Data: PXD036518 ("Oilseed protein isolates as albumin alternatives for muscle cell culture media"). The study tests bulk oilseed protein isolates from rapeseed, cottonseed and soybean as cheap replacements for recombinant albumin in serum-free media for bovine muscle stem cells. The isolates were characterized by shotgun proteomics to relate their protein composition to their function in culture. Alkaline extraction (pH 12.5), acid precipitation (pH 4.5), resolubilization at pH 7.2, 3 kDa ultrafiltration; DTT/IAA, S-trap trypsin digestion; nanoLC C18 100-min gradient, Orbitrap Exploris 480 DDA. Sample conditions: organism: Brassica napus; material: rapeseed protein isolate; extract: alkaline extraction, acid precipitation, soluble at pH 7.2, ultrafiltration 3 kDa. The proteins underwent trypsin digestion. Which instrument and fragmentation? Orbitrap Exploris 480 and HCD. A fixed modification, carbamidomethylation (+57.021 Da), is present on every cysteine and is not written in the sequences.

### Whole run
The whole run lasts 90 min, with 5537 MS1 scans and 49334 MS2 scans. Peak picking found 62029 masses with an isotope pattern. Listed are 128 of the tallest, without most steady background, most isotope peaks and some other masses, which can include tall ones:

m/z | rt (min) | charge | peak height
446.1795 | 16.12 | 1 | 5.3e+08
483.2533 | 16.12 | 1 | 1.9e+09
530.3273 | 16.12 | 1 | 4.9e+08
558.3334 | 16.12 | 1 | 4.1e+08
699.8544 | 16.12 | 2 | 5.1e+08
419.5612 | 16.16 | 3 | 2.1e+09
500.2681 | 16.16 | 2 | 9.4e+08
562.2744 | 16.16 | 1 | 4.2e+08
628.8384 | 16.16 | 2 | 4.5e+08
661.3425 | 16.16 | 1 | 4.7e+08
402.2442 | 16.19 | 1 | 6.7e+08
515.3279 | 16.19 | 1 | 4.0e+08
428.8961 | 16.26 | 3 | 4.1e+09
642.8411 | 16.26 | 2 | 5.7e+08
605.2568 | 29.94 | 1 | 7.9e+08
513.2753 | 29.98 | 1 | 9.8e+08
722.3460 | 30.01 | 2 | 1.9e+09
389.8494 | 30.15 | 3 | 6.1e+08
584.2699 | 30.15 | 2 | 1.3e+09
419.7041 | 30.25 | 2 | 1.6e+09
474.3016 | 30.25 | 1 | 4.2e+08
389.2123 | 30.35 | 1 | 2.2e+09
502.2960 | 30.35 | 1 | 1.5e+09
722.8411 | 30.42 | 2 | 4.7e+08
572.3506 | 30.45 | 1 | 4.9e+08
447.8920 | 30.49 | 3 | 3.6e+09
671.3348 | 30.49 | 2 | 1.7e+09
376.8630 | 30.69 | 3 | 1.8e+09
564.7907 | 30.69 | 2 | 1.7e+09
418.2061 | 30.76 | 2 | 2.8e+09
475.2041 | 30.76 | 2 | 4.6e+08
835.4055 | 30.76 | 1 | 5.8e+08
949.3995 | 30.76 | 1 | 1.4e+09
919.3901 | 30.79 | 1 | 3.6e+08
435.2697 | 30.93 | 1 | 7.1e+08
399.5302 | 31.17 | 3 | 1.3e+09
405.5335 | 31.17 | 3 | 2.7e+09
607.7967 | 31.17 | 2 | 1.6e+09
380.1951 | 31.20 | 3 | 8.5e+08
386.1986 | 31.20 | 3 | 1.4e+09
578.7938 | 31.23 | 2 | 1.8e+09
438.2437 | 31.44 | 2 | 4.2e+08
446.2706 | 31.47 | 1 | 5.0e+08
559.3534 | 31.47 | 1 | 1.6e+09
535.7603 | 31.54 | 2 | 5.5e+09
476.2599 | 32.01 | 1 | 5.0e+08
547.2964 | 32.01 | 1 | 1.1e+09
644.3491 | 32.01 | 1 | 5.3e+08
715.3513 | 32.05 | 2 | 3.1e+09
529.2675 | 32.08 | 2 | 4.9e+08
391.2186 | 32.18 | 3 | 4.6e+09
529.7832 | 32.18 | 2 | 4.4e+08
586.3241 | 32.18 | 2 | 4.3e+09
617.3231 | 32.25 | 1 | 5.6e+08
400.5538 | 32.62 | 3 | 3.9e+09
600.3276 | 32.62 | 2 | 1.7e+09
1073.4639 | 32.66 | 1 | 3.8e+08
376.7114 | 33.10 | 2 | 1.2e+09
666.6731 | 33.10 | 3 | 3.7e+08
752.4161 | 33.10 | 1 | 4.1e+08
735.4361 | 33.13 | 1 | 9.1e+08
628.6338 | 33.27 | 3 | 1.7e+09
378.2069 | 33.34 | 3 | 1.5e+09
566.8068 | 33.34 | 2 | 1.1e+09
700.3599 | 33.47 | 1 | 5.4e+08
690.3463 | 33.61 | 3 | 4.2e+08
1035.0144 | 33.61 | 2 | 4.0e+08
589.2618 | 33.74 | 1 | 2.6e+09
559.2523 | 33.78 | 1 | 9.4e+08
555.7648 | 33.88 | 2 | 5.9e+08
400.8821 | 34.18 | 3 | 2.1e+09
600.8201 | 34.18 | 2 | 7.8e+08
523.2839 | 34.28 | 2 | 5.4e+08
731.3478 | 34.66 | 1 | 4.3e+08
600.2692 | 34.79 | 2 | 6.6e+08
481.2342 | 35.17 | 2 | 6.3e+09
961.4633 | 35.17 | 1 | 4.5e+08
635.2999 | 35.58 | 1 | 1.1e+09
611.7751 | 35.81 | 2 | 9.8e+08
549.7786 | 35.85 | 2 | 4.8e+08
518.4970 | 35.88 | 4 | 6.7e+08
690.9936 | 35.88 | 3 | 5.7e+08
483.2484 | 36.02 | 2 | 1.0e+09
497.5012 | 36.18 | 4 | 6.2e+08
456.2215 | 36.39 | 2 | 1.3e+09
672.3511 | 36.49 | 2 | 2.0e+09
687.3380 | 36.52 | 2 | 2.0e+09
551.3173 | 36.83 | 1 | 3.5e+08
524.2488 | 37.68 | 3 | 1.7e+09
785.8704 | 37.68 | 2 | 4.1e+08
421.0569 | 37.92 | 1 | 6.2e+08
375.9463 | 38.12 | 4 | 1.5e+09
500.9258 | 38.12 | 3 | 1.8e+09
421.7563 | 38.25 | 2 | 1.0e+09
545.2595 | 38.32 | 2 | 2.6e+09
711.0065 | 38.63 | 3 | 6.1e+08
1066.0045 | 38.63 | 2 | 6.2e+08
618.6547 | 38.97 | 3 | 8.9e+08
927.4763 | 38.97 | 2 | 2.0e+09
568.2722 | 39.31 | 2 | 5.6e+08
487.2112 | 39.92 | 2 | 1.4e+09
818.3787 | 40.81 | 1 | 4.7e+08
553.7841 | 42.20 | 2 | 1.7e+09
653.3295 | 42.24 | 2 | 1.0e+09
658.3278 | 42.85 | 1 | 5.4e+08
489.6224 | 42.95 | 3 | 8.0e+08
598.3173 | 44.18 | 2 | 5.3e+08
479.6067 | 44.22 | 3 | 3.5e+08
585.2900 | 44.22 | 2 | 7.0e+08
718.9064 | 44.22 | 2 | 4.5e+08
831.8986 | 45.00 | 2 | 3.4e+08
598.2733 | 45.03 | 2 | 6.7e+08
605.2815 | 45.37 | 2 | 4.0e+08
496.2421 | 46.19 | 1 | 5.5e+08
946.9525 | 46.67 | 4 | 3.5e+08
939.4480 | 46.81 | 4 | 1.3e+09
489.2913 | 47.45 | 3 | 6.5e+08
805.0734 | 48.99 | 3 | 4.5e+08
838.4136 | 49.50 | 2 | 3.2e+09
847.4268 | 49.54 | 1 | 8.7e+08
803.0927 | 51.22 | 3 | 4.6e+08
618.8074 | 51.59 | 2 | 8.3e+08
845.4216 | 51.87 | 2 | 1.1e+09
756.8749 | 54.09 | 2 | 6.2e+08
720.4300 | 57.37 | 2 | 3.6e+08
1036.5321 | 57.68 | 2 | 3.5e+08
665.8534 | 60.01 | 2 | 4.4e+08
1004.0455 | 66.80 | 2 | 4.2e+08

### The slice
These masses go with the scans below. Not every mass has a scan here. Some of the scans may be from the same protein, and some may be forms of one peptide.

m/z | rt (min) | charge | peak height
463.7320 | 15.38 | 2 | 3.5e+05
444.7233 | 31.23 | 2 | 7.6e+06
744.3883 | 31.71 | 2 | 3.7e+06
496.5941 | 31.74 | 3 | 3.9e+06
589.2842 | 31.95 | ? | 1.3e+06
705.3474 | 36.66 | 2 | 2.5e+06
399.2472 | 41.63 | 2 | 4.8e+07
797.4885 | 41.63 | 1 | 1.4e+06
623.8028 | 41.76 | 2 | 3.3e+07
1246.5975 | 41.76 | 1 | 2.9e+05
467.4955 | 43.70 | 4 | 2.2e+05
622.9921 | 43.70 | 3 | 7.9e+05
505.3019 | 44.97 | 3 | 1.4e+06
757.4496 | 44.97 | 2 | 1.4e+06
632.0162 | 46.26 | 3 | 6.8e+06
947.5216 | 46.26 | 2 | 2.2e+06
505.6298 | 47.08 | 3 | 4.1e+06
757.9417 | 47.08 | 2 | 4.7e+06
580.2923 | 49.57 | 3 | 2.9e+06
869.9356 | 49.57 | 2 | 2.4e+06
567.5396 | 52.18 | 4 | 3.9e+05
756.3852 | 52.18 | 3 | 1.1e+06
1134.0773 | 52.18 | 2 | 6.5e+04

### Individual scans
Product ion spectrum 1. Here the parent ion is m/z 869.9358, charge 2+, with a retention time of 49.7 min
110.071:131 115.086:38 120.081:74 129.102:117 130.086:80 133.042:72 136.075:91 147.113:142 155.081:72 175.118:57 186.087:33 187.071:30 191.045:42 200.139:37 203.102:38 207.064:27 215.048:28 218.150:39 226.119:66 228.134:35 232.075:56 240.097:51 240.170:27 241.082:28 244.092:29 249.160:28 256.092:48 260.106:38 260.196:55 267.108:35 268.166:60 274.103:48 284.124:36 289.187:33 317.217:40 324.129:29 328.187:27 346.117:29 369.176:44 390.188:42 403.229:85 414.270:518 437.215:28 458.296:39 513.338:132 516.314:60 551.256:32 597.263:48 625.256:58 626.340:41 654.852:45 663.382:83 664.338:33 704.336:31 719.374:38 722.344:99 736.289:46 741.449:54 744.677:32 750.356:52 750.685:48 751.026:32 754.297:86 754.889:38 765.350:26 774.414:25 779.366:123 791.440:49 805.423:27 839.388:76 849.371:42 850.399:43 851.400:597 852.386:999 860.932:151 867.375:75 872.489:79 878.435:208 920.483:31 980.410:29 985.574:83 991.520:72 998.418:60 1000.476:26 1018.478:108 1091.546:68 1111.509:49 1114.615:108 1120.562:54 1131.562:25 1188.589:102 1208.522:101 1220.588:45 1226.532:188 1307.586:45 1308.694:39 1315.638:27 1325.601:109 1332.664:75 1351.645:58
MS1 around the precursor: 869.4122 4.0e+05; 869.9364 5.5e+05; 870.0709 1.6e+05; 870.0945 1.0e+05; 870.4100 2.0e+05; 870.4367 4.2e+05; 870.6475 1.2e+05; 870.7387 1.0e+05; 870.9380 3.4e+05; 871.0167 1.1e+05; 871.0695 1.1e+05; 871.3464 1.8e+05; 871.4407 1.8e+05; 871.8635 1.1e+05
Labelled peaks: 147.113 is y1 +K, 260.196 is y2 +L, 317.217 is y3 +G, 414.270 is y4 +P, 513.338 is y5 +V, 741.449 is y7 +LD, 872.489 is y8 +M, 985.574 is y9 +I, 1114.615 is y10 +E, 626.340 is y11²⁺ +H, 1308.694 is y12 +G, 654.852 is y12²⁺, 719.374 is y13²⁺ +E, 754.889 is y14²⁺ +A, 625.256 is b6, 754.297 is b7 +E, 867.375 is b8 +I, 998.418 is b9 +M, 1111.509 is b10 +L, 1226.532 is b11 +D, 1325.601 is b12 +V, 129.102 is y1-H2O, 130.086 is y1-NH3, 284.124 is b3-H2O, 736.289 is b7-H2O, 849.371 is b8-H2O, 980.410 is b9-H2O, 1208.522 is b11-H2O, 1307.586 is b12-H2O, 203.102 is a2, 597.263 is a6, 839.388 is a8, 860.932 is p-H2O²⁺, 268.166 is internal PGL, 324.129 is internal EGH, 328.187 is internal LDV, 369.176 is internal DVPG, 437.215 is internal GHEI, 110.071 is imm H
First choice: ETAEGHEIMLDVPGLK
P(correct): 99%

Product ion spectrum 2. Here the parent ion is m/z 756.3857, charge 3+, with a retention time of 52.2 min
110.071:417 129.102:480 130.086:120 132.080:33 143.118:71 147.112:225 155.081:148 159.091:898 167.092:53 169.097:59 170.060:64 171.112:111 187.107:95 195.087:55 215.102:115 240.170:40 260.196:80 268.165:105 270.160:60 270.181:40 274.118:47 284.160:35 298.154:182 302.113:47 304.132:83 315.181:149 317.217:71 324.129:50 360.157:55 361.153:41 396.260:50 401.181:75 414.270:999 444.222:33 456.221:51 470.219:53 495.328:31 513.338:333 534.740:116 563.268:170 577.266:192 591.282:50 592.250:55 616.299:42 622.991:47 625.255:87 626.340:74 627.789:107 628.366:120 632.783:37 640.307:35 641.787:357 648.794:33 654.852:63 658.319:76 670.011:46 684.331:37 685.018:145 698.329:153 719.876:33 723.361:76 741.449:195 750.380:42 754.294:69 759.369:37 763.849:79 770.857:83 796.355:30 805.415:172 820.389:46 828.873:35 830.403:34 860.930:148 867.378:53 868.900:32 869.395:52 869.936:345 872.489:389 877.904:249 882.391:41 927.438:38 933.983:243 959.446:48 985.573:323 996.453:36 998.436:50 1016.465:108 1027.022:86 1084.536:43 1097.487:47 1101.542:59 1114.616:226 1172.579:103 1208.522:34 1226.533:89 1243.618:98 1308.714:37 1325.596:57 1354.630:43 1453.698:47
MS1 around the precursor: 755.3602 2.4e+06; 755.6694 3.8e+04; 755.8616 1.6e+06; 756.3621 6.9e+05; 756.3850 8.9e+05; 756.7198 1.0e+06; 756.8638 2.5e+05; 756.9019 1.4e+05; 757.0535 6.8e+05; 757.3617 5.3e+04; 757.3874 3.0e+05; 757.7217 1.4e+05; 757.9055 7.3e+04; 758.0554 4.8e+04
Compared with scan 1, the neutral mass is about 528.28 Da heavier. The peaks in common include scan 1's y4, y5, y7, y8, y9, y10, y11²⁺ and y12²⁺.
Labelled peaks: 147.112 is y1 +K, 260.196 is y2 +L, 317.217 is y3 +G, 414.270 is y4 +P, 513.338 is y5 +V, 628.366 is y6 +D, 741.449 is y7 +L, 872.489 is y8 +M, 985.573 is y9 +I, 1114.616 is y10 +E, 626.340 is y11²⁺ +H, 654.852 is y12²⁺ +G, 805.415 is y15²⁺ +TAE, 869.936 is y16²⁺ +E, 933.983 is y17²⁺ +K, 622.991 is y17³⁺, 1027.022 is y18²⁺ +W, 685.018 is y18³⁺, 1084.536 is y19²⁺ +D, 723.361 is y19³⁺, 215.102 is b2 +VD, 401.181 is b3 +W, 658.319 is b5 +KE, 759.369 is b6 +T, 830.403 is b7 +A, 959.446 is b8 +E, 1016.465 is b9 +G, 577.266 is b10²⁺ +H, 641.787 is b11²⁺ +E, 698.329 is b12²⁺ +I, 763.849 is b13²⁺ +M, 820.389 is b14²⁺ +L, 877.904 is b15²⁺ +D, 927.438 is b16²⁺ +V, 129.102 is y1-H2O, 130.086 is y1-NH3, 396.260 is y4-H2O, 860.930 is y16-H2O²⁺, 640.307 is b5-H2O, 632.783 is b11-H2O²⁺, 868.900 is b15-H2O²⁺, 869.395 is b15-NH3²⁺, 187.107 is a2, 750.380 is p-H2O³⁺, 155.081 is internal PG, 167.092 is internal GH-CO, 195.087 is internal GH, 268.165 is internal PGL, 274.118 is internal DW-CO, 302.113 is internal DW, 315.181 is internal WK, 324.129 is internal EGH, 360.157 is internal MLD, 444.222 is internal WKE, 110.071 is imm H, 159.091 is imm W
First choice: VDWKETAEGHEIMLDVPGLK
P(correct): 99%
Probably co-isolated: VAVAADEFSVTYIK (2+), giving 171.112 is b2, 270.181 is b3, 1101.542 is y9, 1172.579 is y10, 1243.618 is y11

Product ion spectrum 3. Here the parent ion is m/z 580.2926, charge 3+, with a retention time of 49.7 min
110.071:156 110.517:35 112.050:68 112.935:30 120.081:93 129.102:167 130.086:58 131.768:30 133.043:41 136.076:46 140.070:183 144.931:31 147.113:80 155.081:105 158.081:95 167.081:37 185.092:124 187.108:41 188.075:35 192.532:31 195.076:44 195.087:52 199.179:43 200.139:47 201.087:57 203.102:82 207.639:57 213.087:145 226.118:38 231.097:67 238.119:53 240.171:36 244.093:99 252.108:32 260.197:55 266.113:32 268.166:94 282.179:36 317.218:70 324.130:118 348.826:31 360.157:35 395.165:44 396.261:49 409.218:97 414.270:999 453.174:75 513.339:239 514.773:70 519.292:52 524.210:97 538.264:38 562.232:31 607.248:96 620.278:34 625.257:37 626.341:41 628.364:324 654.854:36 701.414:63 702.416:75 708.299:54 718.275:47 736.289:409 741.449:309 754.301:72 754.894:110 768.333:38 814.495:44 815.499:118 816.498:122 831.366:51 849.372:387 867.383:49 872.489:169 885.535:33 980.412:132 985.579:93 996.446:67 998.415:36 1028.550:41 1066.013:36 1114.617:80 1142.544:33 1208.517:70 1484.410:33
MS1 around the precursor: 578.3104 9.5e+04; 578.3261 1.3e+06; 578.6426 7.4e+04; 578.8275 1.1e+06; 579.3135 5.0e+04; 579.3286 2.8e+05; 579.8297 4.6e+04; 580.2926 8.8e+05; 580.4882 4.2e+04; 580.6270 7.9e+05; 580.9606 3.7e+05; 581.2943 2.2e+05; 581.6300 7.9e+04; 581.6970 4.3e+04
The same neutral mass as scan 1, at another charge and at about the same time. The peaks in common include scan 1's y5, y7, y8, y9, y10, y11²⁺, y12²⁺ and y14²⁺.
Labelled peaks: 147.113 is y1 +K, 260.197 is y2 +L, 317.218 is y3 +G, 414.270 is y4 +P, 207.639 is y4²⁺, 513.339 is y5 +V, 628.364 is y6 +D, 741.449 is y7 +L, 872.489 is y8 +M, 985.579 is y9 +I, 1114.617 is y10 +E, 626.341 is y11²⁺ +H, 654.854 is y12²⁺ +G, 754.894 is y14²⁺ +AE, 231.097 is b2 +ET, 625.257 is b6, 754.301 is b7 +E, 867.383 is b8 +I, 998.415 is b9 +M, 129.102 is y1-H2O, 130.086 is y1-NH3, 396.261 is y4-H2O, 213.087 is b2-H2O, 607.248 is b6-H2O, 736.289 is b7-H2O, 849.372 is b8-H2O, 980.412 is b9-H2O, 1208.517 is b11-H2O, 203.102 is a2, 155.081 is internal PG, 195.087 is internal GH, 201.087 is internal AE, 268.166 is internal PGL, 324.130 is internal EGH, 360.157 is internal MLD, 395.165 is internal AEGH, 453.174 is internal EGHE, 110.071 is imm H
First choice: ETAEGHEIMLDVPGLK
P(correct): 99%

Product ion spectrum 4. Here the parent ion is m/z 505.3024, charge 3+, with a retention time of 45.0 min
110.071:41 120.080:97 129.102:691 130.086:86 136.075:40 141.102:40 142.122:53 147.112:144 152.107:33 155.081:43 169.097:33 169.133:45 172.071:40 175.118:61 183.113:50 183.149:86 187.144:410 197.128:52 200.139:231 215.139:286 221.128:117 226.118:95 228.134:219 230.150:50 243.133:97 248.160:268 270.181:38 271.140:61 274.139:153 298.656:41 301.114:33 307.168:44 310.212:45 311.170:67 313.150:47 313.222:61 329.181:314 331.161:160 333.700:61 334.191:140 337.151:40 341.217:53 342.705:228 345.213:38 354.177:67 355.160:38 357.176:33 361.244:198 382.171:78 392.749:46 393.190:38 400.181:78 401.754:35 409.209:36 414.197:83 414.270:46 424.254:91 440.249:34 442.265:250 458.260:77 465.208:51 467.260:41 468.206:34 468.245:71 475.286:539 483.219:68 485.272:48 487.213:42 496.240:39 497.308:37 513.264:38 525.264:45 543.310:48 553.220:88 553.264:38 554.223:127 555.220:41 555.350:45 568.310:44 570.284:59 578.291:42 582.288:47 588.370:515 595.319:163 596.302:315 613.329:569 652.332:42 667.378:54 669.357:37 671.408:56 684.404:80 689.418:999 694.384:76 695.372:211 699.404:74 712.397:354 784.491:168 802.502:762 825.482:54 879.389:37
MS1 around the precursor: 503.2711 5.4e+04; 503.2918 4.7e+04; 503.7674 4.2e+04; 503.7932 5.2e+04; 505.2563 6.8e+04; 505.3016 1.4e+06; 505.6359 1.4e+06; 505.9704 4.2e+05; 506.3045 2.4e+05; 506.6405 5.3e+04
Labelled peaks: 147.112 is y1 +K, 248.160 is y2 +T, 361.244 is y3 +L, 475.286 is y4 +N, 588.370 is y5 +I, 689.418 is y6 +T, 345.213 is y6²⁺, 802.502 is y7 +L, 401.754 is y7²⁺, 200.139 is b2 +AK, 313.222 is b3 +L, 442.265 is b4 +E, 613.329 is b6 +NG, 307.168 is b6²⁺, 712.397 is b7 +V, 825.482 is b8 +L, 684.404 is b13²⁺, 129.102 is y1-H2O, 130.086 is y1-NH3, 230.150 is y2-H2O, 458.260 is y4-NH3, 671.408 is y6-H2O, 784.491 is y7-H2O, 392.749 is y7-H2O²⁺, 183.113 is b2-NH3, 424.254 is b4-H2O, 595.319 is b6-H2O, 596.302 is b6-NH3, 298.656 is b6-NH3²⁺, 694.384 is b7-H2O, 695.372 is b7-NH3, 414.270 is a4, 172.071 is internal NG, 187.144 is internal LT-CO, 197.128 is internal LT-H2O, 215.139 is internal LT, 228.134 is internal IN, 243.133 is internal LE, 270.181 is internal GVL, 271.140 is internal NGV, 301.114 is internal ENG, 311.170 is internal TIN-H2O, 329.181 is internal TIN, 341.217 is internal INL, 357.176 is internal LEN, 400.181 is internal ENGV, 414.197 is internal LENG, 485.272 is internal KLEN
First choice: AKLENGVLTINLTK
P(correct): 99%

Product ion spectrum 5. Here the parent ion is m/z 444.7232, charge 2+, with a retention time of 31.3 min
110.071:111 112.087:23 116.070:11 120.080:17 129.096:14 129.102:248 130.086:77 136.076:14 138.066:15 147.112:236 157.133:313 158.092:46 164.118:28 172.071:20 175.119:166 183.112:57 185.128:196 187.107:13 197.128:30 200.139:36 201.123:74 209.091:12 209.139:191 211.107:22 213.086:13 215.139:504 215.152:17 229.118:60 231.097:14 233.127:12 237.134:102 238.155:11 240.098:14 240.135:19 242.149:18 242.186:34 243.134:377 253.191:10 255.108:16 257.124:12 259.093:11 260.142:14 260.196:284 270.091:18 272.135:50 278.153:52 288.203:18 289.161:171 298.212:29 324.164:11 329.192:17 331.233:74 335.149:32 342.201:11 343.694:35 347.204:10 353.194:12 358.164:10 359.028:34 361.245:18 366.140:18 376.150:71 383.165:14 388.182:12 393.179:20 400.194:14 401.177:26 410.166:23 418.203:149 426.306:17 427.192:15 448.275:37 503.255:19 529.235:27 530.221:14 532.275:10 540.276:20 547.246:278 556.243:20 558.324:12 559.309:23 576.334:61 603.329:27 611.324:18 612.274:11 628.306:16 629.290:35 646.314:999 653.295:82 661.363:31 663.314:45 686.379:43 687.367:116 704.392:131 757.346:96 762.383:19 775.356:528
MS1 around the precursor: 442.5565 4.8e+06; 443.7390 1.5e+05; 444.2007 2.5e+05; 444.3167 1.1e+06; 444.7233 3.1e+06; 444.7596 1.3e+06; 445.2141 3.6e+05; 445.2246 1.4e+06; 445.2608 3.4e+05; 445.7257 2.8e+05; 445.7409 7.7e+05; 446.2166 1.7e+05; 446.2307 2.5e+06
Labelled peaks: 175.119 is y1 +R, 289.161 is y2 +N, 418.203 is y3 +E, 547.246 is y4 +E, 646.314 is y5 +V, 775.356 is y6 +E, 388.182 is y6²⁺, 243.134 is b2 +IE, 342.201 is b3 +V, 158.092 is y1-NH3, 272.135 is y2-NH3, 400.194 is y3-H2O, 401.177 is y3-NH3, 529.235 is y4-H2O, 530.221 is y4-NH3, 628.306 is y5-H2O, 629.290 is y5-NH3, 757.346 is y6-H2O, 215.139 is a2, 201.123 is internal EV-CO, 211.107 is internal EV-H2O, 229.118 is internal EV, 231.097 is internal EE-CO, 259.093 is internal EE, 112.087 is imm R-NH3
First choice: IEVEENR
P(correct): 98%

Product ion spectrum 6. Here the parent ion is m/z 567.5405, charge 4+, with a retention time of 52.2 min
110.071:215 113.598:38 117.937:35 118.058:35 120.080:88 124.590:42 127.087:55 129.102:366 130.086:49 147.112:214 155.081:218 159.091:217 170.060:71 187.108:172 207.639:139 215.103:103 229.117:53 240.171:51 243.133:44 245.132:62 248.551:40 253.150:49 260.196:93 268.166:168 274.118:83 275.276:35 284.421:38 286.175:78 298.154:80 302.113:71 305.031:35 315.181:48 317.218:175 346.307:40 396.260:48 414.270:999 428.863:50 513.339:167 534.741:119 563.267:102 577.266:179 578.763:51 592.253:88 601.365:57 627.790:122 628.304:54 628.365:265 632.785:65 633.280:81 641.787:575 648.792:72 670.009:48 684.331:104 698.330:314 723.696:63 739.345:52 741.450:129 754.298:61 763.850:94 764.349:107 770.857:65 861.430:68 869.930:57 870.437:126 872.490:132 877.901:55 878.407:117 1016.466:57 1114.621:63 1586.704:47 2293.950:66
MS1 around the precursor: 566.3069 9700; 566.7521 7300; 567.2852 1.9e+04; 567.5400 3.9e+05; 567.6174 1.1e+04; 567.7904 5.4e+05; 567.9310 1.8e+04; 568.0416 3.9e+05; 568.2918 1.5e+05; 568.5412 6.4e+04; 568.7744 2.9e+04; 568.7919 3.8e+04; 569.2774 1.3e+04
Same neutral mass as scan 2, in a different charge state and at about the same time. The peaks in common include scan 2's y3, y4, y5, y6, y7, y8, y10 and y16²⁺.
Labelled peaks: 147.112 is y1 +K, 260.196 is y2 +L, 317.218 is y3 +G, 414.270 is y4 +P, 207.639 is y4²⁺, 513.339 is y5 +V, 628.365 is y6 +D, 741.450 is y7 +L, 872.490 is y8 +M, 1114.621 is y10 +EI, 869.930 is y16²⁺, 215.103 is b2 +VD, 1016.466 is b9, 577.266 is b10²⁺ +H, 641.787 is b11²⁺ +E, 698.330 is b12²⁺ +I, 763.850 is b13²⁺ +M, 877.901 is b15²⁺ +LD, 129.102 is y1-H2O, 130.086 is y1-NH3, 396.260 is y4-H2O, 861.430 is y16-NH3²⁺, 632.785 is b11-H2O²⁺, 633.280 is b11-NH3²⁺, 187.108 is a2, 127.087 is internal PG-CO, 155.081 is internal PG, 229.117 is internal LD, 243.133 is internal EI, 245.132 is internal IM, 268.166 is internal PGL, 274.118 is internal DW-CO, 302.113 is internal DW, 315.181 is internal WK, 110.071 is imm H, 159.091 is imm W, 764.349 is b13²⁺ M+1
First choice: VDWKETAEGHEIMLDVPGLK
P(correct): 99%

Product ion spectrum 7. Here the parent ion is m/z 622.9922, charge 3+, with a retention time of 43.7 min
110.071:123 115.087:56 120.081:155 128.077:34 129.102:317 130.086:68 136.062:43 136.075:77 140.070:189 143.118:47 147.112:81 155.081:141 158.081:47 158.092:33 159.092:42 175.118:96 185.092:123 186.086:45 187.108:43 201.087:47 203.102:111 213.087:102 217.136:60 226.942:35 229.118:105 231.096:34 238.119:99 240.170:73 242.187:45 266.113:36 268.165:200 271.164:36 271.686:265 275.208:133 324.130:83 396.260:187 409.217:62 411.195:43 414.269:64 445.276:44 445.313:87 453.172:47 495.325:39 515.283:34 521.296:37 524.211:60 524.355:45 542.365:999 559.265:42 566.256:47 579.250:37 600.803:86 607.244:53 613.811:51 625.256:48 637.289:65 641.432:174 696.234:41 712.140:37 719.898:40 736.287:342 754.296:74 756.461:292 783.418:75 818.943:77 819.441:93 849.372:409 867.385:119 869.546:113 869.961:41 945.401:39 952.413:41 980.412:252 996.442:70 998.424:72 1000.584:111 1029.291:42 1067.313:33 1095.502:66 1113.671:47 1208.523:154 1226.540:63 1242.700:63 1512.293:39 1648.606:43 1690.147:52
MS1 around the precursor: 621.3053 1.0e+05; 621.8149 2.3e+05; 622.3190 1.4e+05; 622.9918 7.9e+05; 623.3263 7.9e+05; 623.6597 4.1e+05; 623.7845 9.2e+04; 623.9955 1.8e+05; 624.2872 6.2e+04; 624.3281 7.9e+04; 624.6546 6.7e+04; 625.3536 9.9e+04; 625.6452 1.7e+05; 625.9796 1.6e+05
Against scan 1, this peptide measures about 128.10 Da heavier. Shared peaks include scan 1's b6, b7, b8, b9, b11 and y1. Shifted by that mass: scan 1's y3 to 445.313 (y4 here), y4 to 542.365 (y5 here), y5 to 641.432 (y6 here), y7 to 869.546 (y8 here), y8 to 1000.584 (y9 here).
Labelled peaks: 147.112 is y1 +K, 275.208 is y2 +K, 445.313 is y4 +GL, 542.365 is y5 +P, 271.686 is y5²⁺, 641.432 is y6 +V, 756.461 is y7 +D, 869.546 is y8 +L, 1000.584 is y9 +M, 1113.671 is y10 +I, 1242.700 is y11 +E, 783.418 is y14²⁺ +EGH, 818.943 is y15²⁺ +A, 231.096 is b2 +ET, 625.256 is b6, 754.296 is b7 +E, 867.385 is b8 +I, 998.424 is b9 +M, 1226.540 is b11 +LD, 129.102 is y1-H2O, 130.086 is y1-NH3, 213.087 is b2-H2O, 607.244 is b6-H2O, 736.287 is b7-H2O, 849.372 is b8-H2O, 980.412 is b9-H2O, 1208.523 is b11-H2O, 203.102 is a2, 155.081 is internal PG, 201.087 is internal AE, 229.118 is internal LD, 242.187 is internal LK, 268.165 is internal PGL, 324.130 is internal EGH, 396.260 is internal PGLK, 453.172 is internal EGHE, 110.071 is imm H, 819.441 is y15²⁺ M+1
First choice: ETAEGHEIMLDVPGLKK
P(correct): 99%

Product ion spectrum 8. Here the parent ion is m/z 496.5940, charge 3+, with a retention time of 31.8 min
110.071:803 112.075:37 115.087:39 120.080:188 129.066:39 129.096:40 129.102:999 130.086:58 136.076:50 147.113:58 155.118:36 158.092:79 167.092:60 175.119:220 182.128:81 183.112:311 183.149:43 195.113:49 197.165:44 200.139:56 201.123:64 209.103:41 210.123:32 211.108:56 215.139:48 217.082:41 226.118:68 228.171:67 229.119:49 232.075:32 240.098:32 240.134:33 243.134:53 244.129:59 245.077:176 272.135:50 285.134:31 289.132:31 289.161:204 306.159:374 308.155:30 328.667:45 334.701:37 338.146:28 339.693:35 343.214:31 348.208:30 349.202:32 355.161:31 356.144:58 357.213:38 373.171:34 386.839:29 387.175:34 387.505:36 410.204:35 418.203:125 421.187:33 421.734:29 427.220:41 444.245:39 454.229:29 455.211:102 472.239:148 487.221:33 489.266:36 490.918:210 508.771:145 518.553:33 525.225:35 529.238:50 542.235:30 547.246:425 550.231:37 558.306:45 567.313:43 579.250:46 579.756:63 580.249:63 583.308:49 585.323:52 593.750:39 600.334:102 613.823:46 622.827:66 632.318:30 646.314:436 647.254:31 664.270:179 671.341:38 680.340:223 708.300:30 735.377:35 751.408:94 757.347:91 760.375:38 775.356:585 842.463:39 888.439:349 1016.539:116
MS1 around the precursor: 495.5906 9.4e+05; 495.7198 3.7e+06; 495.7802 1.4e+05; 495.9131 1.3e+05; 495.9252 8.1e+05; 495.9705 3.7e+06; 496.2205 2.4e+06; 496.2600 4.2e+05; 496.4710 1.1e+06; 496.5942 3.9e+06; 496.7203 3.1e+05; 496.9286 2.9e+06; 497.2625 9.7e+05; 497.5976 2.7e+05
Against scan 5, the neutral mass is about 599.33 Da heavier. The peaks in common include scan 5's y1, y2, y3, y4, y5 and y6. Shifted by that mass: that scan's b2 to 842.463 (b7 here).
Labelled peaks: 175.119 is y1 +R, 289.161 is y2 +N, 418.203 is y3 +E, 547.246 is y4 +E, 646.314 is y5 +V, 775.356 is y6 +E, 888.439 is y7 +I, 1016.539 is y8 +K, 508.771 is y8²⁺, 558.306 is y9²⁺ +V, 622.827 is y10²⁺ +E, 680.340 is y11²⁺ +D, 244.129 is b2 +KD, 373.171 is b3 +E, 472.239 is b4 +V, 600.334 is b5 +K, 357.213 is b6²⁺ +I, 842.463 is b7 +E, 421.734 is b7²⁺, 158.092 is y1-NH3, 272.135 is y2-NH3, 529.238 is y4-H2O, 757.347 is y6-H2O, 613.823 is y10-H2O²⁺, 671.341 is y11-H2O²⁺, 226.118 is b2-H2O, 355.161 is b3-H2O, 356.144 is b3-NH3, 454.229 is b4-H2O, 455.211 is b4-NH3, 583.308 is b5-NH3, 348.208 is b6-H2O²⁺, 444.245 is a4, 490.918 is p-NH3³⁺, 201.123 is internal EV-CO, 211.108 is internal EV-H2O, 215.139 is internal IE-CO, 217.082 is internal DE-CO, 228.171 is internal VK, 229.119 is internal EV, 243.134 is internal IE, 245.077 is internal DE
First choice: KDEVKIEVEENR
P(correct): 99%

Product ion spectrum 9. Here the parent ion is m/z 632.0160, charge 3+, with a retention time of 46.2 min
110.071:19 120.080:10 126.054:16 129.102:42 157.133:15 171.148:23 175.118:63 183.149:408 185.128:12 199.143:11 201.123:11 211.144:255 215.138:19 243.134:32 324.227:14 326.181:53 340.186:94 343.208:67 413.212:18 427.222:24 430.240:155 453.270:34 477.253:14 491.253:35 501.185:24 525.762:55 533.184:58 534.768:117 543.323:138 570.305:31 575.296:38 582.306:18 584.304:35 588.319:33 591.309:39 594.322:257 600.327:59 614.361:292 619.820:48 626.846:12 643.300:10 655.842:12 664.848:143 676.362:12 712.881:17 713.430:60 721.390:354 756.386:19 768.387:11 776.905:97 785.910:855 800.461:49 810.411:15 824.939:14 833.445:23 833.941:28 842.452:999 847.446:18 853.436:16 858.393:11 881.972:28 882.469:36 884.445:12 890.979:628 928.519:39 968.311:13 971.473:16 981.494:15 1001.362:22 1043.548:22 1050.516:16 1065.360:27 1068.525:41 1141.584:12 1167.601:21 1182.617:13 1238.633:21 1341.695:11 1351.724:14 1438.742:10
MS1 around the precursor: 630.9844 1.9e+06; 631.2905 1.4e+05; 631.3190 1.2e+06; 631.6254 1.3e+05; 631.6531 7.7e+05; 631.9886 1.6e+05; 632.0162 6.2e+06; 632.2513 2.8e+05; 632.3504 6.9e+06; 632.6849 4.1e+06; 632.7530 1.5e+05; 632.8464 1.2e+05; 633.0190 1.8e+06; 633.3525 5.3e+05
Labelled peaks: 175.118 is y1 +R, 343.208 is y3 +PA, 430.240 is y4 +S, 543.323 is y5 +L, 614.361 is y6 +A, 713.430 is y7 +V, 800.461 is y8 +S, 928.519 is y9 +Q, 1043.548 is y10 +D, 600.327 is y11²⁺ +R, 664.848 is y12²⁺ +E, 721.390 is y13²⁺ +L, 785.910 is y14²⁺ +E, 842.452 is y15²⁺ +L, 890.979 is y16²⁺ +P, 594.322 is y16³⁺, 211.144 is b2 +IP, 324.227 is b3 +L, 453.270 is b4 +E, 591.309 is b10²⁺, 1351.724 is b12 +VA, 676.362 is b12²⁺, 824.939 is b15²⁺ +LSP, 326.181 is y3-NH3, 413.212 is y4-NH3, 1182.617 is y11-NH3, 655.842 is y12-H2O²⁺, 712.881 is y13-NH3²⁺, 776.905 is y14-H2O²⁺, 833.445 is y15-H2O²⁺, 833.941 is y15-NH3²⁺, 881.972 is y16-H2O²⁺, 882.469 is y16-NH3²⁺, 582.306 is b10-H2O²⁺, 183.149 is a2, 157.133 is internal AL-CO, 185.128 is internal AL, 201.123 is internal LS, 215.138 is internal LE-CO, 243.134 is internal LE, 340.186 is internal PLE
First choice: IPLELERDQSVALSPAR
P(correct): 99%

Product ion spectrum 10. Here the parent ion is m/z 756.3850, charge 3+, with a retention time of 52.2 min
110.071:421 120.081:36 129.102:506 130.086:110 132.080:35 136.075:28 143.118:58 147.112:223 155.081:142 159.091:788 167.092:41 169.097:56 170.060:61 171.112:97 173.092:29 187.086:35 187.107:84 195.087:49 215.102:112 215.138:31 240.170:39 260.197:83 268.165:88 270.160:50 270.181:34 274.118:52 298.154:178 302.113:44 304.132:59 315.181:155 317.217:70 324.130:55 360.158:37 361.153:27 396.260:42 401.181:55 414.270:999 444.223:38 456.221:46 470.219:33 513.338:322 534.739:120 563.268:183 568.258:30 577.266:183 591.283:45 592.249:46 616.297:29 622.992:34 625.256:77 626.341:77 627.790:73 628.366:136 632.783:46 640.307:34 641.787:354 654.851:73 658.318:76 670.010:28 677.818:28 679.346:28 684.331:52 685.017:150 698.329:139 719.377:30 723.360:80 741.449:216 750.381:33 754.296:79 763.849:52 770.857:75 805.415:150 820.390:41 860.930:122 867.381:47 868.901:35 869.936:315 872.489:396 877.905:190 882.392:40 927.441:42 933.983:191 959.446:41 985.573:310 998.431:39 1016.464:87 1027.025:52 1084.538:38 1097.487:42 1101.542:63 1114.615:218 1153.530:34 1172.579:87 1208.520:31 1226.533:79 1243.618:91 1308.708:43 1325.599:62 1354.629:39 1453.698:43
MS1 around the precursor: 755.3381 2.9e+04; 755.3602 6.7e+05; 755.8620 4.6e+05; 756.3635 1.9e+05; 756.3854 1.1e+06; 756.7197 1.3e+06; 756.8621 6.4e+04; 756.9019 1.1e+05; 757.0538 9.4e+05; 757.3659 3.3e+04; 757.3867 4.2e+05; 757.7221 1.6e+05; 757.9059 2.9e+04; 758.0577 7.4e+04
The same neutral mass as scan 6, in a different charge state and at about the same time. Recurring here: scan 6's y3, y4, y5, y6, y7, y8, y10 and y16²⁺.
Labelled peaks: 147.112 is y1 +K, 260.197 is y2 +L, 317.217 is y3 +G, 414.270 is y4 +P, 513.338 is y5 +V, 628.366 is y6 +D, 741.449 is y7 +L, 872.489 is y8 +M, 985.573 is y9 +I, 1114.615 is y10 +E, 626.341 is y11²⁺ +H, 654.851 is y12²⁺ +G, 719.377 is y13²⁺ +E, 805.415 is y15²⁺ +TA, 869.936 is y16²⁺ +E, 933.983 is y17²⁺ +K, 622.992 is y17³⁺, 1027.025 is y18²⁺ +W, 685.017 is y18³⁺, 1084.538 is y19²⁺ +D, 723.360 is y19³⁺, 215.102 is b2 +VD, 401.181 is b3 +W, 658.318 is b5 +KE, 959.446 is b8 +TAE, 1016.464 is b9 +G, 1153.530 is b10 +H, 577.266 is b10²⁺, 641.787 is b11²⁺ +E, 698.329 is b12²⁺ +I, 763.849 is b13²⁺ +M, 820.390 is b14²⁺ +L, 877.905 is b15²⁺ +D, 927.441 is b16²⁺ +V, 129.102 is y1-H2O, 130.086 is y1-NH3, 396.260 is y4-H2O, 860.930 is y16-H2O²⁺, 640.307 is b5-H2O, 568.258 is b10-H2O²⁺, 632.783 is b11-H2O²⁺, 868.901 is b15-H2O²⁺, 187.107 is a2, 750.381 is p-H2O³⁺, 155.081 is internal PG, 167.092 is internal GH-CO, 173.092 is internal TA, 195.087 is internal GH, 268.165 is internal PGL, 274.118 is internal DW-CO, 302.113 is internal DW, 315.181 is internal WK, 324.130 is internal EGH, 360.158 is internal MLD, 444.223 is internal WKE, 110.071 is imm H, 159.091 is imm W
First choice: VDWKETAEGHEIMLDVPGLK
P(correct): 99%
Probably co-isolated: VAVAADEFSVTYIK (2+), giving 171.112 is b2, 270.181 is b3, 1101.542 is y9, 1172.579 is y10, 1243.618 is y11

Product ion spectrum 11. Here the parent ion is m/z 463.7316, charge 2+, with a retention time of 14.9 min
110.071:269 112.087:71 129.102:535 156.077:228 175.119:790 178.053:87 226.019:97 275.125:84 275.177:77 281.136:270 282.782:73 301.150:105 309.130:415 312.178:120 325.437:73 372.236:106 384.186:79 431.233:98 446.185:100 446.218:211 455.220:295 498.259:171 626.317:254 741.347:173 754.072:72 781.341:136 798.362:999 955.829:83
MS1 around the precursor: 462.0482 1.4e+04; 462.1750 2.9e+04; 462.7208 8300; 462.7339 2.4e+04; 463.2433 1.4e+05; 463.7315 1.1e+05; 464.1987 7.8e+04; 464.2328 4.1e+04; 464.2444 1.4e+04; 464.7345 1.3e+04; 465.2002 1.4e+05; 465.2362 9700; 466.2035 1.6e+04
Labelled peaks: 175.119 is y1 +R, 312.178 is y2 +H, 498.259 is y3 +W, 626.317 is y4 +Q, 741.347 is y5 +D, 798.362 is y6 +G, 301.150 is b3 +KGD, 781.341 is y6-NH3, 455.220 is p-NH3²⁺, 110.071 is imm H, 112.087 is imm R-NH3
First choice: KGDQWHR
P(correct): 99%

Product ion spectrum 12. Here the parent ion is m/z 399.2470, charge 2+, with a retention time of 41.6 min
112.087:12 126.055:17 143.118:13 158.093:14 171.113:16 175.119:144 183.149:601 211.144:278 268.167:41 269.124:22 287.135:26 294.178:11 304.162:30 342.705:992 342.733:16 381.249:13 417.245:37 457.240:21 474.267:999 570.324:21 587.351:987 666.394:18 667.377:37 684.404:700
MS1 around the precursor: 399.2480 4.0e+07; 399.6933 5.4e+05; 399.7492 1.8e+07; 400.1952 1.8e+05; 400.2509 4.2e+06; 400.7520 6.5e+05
Labelled peaks: 175.119 is y1 +R, 304.162 is y2 +E, 417.245 is y3 +L, 474.267 is y4 +G, 587.351 is y5 +L, 294.178 is y5²⁺, 684.404 is y6 +P, 342.705 is y6²⁺, 211.144 is b2 +IP, 381.249 is b4 +LG, 158.093 is y1-NH3, 287.135 is y2-NH3, 457.240 is y4-NH3, 570.324 is y5-NH3, 666.394 is y6-H2O, 667.377 is y6-NH3, 183.149 is a2, 143.118 is internal LG-CO, 171.113 is internal LG, 268.167 is internal PLG, 112.087 is imm R-NH3
First choice: IPLGLER
P(correct): 99%

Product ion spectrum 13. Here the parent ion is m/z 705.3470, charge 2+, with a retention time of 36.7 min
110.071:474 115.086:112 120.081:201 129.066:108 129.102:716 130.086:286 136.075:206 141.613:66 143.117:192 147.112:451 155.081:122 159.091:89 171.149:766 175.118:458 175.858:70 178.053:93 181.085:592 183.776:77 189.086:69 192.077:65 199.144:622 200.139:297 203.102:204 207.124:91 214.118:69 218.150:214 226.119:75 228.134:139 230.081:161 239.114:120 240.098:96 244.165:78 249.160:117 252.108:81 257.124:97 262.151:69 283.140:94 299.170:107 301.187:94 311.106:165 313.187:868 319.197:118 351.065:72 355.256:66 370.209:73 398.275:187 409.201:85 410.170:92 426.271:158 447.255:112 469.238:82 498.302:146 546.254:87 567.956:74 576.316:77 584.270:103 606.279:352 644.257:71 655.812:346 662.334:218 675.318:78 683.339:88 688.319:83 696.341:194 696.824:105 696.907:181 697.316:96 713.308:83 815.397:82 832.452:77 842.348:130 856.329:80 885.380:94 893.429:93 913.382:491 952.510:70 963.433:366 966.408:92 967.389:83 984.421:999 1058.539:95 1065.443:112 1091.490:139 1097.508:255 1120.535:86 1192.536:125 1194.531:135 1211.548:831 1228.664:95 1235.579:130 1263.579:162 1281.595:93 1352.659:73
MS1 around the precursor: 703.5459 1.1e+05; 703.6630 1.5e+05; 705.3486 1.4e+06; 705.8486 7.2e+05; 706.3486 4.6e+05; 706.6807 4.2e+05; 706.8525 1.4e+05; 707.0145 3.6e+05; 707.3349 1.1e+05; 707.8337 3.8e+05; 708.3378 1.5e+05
Labelled peaks: 147.112 is y1 +K, 218.150 is y2 +A, 319.197 is y3 +T, 447.255 is y4 +Q, 584.270 is y5 +D[Cation:Na], 713.308 is y6 +E, 842.348 is y7 +E, 913.382 is y8 +A, 984.421 is y9 +A, 1097.508 is y10 +I, 1211.548 is y11 +N, 606.279 is y11²⁺, 655.812 is y12²⁺ +V, 199.144 is b2 +VV, 313.187 is b3 +N, 426.271 is b4 +I, 963.433 is b9, 1091.490 is b10 +Q, 1192.536 is b11 +T, 1263.579 is b12 +A, 129.102 is y1-H2O, 130.086 is y1-NH3, 200.139 is y2-H2O, 301.187 is y3-H2O, 966.408 is y9-H2O, 967.389 is y9-NH3, 1194.531 is y11-NH3, 171.149 is a2, 398.275 is a4, 1235.579 is a12, 696.341 is p-H2O²⁺, 214.118 is internal VN, 228.134 is internal NI, 299.170 is internal NIA, 370.209 is internal NIAA
First choice: VVNIAAEEDQTAK, carrying a sodium ion in place of a proton (+21.982 Da) at an undetermined site
P(correct): 90%

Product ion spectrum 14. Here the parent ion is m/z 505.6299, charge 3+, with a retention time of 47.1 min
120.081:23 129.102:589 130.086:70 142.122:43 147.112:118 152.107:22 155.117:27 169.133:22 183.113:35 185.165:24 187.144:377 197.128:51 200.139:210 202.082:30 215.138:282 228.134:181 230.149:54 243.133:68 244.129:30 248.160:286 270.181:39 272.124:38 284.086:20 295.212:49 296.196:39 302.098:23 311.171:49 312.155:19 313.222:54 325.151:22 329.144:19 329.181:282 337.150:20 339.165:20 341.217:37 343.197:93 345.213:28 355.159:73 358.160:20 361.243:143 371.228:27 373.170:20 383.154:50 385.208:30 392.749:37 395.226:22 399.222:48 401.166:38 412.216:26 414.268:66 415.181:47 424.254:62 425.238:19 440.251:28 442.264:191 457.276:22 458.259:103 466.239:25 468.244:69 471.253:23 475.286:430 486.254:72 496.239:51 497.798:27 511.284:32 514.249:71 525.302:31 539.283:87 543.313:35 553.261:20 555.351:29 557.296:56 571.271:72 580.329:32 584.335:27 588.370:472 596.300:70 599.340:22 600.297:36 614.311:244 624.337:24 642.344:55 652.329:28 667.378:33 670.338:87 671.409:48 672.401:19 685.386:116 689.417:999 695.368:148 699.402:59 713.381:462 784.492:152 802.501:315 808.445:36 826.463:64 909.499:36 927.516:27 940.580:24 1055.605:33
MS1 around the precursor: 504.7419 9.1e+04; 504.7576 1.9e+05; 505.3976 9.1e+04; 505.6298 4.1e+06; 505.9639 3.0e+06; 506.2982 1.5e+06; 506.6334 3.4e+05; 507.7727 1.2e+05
Against scan 4, this peptide measures about 0.98 Da heavier. The peaks in common include that scan's y1, y2, y3, y4, y5, y6, y6²⁺ and y7. Moved by the same mass: scan 4's b6 to 614.311, b7 to 713.381, b8 to 826.463.
Labelled peaks: 147.112 is y1 +K, 248.160 is y2 +T, 361.243 is y3 +L, 475.286 is y4 +N, 588.370 is y5 +I, 689.417 is y6 +T, 345.213 is y6²⁺, 802.501 is y7 +L, 200.139 is b2 +AK, 313.222 is b3 +L, 442.264 is b4 +E, 557.296 is b5 +N[Deamidated], 614.311 is b6 +G, 713.381 is b7 +V, 826.463 is b8 +L, 927.516 is b9 +T, 129.102 is y1-H2O, 130.086 is y1-NH3, 230.149 is y2-H2O, 457.276 is y4-H2O, 458.259 is y4-NH3, 671.409 is y6-H2O, 784.492 is y7-H2O, 392.749 is y7-H2O²⁺, 940.580 is y9-H2O, 1055.605 is y10-H2O, 183.113 is b2-NH3, 295.212 is b3-H2O, 296.196 is b3-NH3, 424.254 is b4-H2O, 425.238 is b4-NH3, 539.283 is b5-H2O, 596.300 is b6-H2O, 695.368 is b7-H2O, 909.499 is b9-H2O, 414.268 is a4, 685.386 is a7, 187.144 is internal LT-CO, 197.128 is internal LT-H2O, 215.138 is internal LT, 228.134 is internal IN, 243.133 is internal LE, 270.181 is internal GVL, 272.124 is internal N[Deamidated]GV, 284.086 is internal EN[Deamidated]G-H2O, 302.098 is internal EN[Deamidated]G, 311.171 is internal TIN-H2O, 329.181 is internal TIN, 341.217 is internal INL, 358.160 is internal LEN[Deamidated], 371.228 is internal KLE, 385.208 is internal N[Deamidated]GVL, 401.166 is internal EN[Deamidated]GV, 415.181 is internal LEN[Deamidated]G, 486.254 is internal KLEN[Deamidated]
First choice: AKLEN[Deamidated]GVLTINLTK
P(correct): 99%

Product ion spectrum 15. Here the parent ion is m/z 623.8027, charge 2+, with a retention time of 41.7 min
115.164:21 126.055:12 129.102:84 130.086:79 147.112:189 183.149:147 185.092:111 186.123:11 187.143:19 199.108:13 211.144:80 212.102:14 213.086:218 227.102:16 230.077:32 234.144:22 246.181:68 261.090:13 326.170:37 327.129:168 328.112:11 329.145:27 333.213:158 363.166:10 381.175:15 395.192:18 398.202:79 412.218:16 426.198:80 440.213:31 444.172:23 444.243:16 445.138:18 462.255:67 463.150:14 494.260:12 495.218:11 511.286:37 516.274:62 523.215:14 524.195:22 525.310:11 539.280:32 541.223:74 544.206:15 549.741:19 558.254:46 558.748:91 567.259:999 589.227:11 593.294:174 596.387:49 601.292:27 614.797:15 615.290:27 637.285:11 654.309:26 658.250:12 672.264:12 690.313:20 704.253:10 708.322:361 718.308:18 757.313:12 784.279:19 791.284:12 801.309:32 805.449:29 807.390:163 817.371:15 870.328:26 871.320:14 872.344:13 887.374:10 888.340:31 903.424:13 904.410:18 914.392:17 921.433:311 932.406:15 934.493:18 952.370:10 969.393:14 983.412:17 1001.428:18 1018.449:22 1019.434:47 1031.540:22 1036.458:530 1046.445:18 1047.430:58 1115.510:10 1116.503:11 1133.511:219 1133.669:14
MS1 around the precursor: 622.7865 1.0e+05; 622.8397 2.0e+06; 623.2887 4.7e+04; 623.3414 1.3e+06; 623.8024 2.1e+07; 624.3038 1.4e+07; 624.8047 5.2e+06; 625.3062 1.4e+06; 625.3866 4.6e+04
Labelled peaks: 147.112 is y1 +K, 246.181 is y2 +V, 333.213 is y3 +S, 462.255 is y4 +E, 593.294 is y5 +M, 708.322 is y6 +D, 807.390 is y7 +V, 921.433 is y8 +N, 1036.458 is y9 +D, 1133.511 is y10 +P, 567.259 is y10²⁺, 211.144 is b2 +LP, 326.170 is b3 +D, 440.213 is b4 +N, 539.280 is b5 +V, 654.309 is b6 +D, 914.392 is b8 +ME, 1001.428 is b9 +S, 129.102 is y1-H2O, 130.086 is y1-NH3, 444.243 is y4-H2O, 690.313 is y6-H2O, 395.192 is y7-H2O²⁺, 903.424 is y8-H2O, 904.410 is y8-NH3, 1018.449 is y9-H2O, 1019.434 is y9-NH3, 1115.510 is y10-H2O, 558.254 is y10-H2O²⁺, 558.748 is y10-NH3²⁺, 637.285 is b6-NH3, 983.412 is b9-H2O, 183.149 is a2, 412.218 is a4, 511.286 is a5, 614.797 is p-H2O²⁺, 615.290 is p-NH3²⁺, 185.092 is internal PD-CO, 213.086 is internal PD, 230.077 is internal DN, 261.090 is internal ME, 327.129 is internal PDN, 329.145 is internal DNV, 426.198 is internal PDNV, 444.172 is internal DNVD, 463.150 is internal DMES, 541.223 is internal PDNVD, 672.264 is internal PDNVDM
First choice: LPDNVDMESVK
P(correct): 99%

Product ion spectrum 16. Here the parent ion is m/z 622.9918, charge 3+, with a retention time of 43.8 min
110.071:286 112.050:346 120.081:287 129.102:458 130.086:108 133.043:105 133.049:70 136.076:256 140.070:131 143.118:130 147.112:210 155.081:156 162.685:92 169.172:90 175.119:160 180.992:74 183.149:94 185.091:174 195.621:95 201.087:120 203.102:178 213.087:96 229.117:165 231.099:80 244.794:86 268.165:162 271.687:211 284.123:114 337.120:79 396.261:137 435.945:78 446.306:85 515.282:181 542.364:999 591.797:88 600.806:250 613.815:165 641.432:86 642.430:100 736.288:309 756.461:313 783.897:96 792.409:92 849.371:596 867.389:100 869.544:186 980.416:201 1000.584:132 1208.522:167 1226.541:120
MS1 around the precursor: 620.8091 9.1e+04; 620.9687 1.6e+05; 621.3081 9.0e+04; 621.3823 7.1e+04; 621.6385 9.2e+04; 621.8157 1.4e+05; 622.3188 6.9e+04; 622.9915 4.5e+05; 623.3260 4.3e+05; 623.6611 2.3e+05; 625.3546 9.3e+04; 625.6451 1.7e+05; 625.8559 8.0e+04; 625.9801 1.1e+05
Same precursor as scan 7 and at about the same time. Shared peaks include scan 7's b11, y1, y5, y5²⁺, y6, y7, y8 and y9.
Labelled peaks: 147.112 is y1 +K, 542.364 is y5, 271.687 is y5²⁺, 641.432 is y6 +V, 756.461 is y7 +D, 869.544 is y8 +L, 1000.584 is y9 +M, 231.099 is b2 +ET, 867.389 is b8, 1226.541 is b11 +MLD, 129.102 is y1-H2O, 130.086 is y1-NH3, 213.087 is b2-H2O, 284.123 is b3-H2O, 736.288 is b7-H2O, 849.371 is b8-H2O, 980.416 is b9-H2O, 1208.522 is b11-H2O, 203.102 is a2, 155.081 is internal PG, 201.087 is internal AE, 229.117 is internal LD, 268.165 is internal PGL, 396.261 is internal PGLK, 110.071 is imm H
First choice: ETAEGHEIMLDVPGLKK
P(correct): 90%

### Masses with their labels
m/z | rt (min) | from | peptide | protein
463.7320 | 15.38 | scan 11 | KGDQWHR | hypothetical protein (A0A816WF81)
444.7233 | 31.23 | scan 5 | IEVEENR | hypothetical protein (A0A816WF81)
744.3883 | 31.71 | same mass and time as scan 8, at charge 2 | KDEVKIEVEENR | hypothetical protein (A0A816WF81)
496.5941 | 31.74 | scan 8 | KDEVKIEVEENR | hypothetical protein (A0A816WF81)
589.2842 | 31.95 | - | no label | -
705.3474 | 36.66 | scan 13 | VVNIAAEEDQTAK with a sodium ion in place of a proton (+21.982 Da); the site is not settled | hypothetical protein (A0A816WF81)
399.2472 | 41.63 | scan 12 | IPLGLER | a variant or close relative of hypothetical protein (A0A816WF81)
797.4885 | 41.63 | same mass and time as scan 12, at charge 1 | IPLGLER | a variant or close relative of hypothetical protein (A0A816WF81)
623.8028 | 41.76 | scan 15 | LPDNVDMESVK | hypothetical protein (A0A816WF81)
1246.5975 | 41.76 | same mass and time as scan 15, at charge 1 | LPDNVDMESVK | hypothetical protein (A0A816WF81)
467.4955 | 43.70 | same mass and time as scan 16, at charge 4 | ETAEGHEIMLDVPGLKK | hypothetical protein (A0A816WF81)
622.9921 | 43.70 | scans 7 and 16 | ETAEGHEIMLDVPGLKK | hypothetical protein (A0A816WF81)
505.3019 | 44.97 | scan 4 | AKLENGVLTINLTK | hypothetical protein (A0A816WF81)
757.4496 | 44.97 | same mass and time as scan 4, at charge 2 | AKLENGVLTINLTK | hypothetical protein (A0A816WF81)
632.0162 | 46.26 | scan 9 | IPLELERDQSVALSPAR | hypothetical protein (A0A816WF81)
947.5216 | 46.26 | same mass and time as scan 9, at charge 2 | IPLELERDQSVALSPAR | hypothetical protein (A0A816WF81)
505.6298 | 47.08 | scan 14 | AKLEN[Deamidated]GVLTINLTK | hypothetical protein (A0A816WF81)
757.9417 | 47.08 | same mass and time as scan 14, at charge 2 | AKLEN[Deamidated]GVLTINLTK | hypothetical protein (A0A816WF81)
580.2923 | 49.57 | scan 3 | ETAEGHEIMLDVPGLK | hypothetical protein (A0A816WF81)
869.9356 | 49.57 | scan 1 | ETAEGHEIMLDVPGLK | hypothetical protein (A0A816WF81)
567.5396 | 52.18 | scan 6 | VDWKETAEGHEIMLDVPGLK | hypothetical protein (A0A816WF81)
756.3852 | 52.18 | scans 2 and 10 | VDWKETAEGHEIMLDVPGLK | hypothetical protein (A0A816WF81)
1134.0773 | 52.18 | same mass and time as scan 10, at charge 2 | VDWKETAEGHEIMLDVPGLK | hypothetical protein (A0A816WF81)

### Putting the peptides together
- Scans 1, 2, 3, 4, 5, 6, 7, 8, 9, 10, 11, 12, 13, 14, 15 and 16: 11 peptides of hypothetical protein (DARMORV10_A03P28880.1, A0A816WF81) or of its close relatives.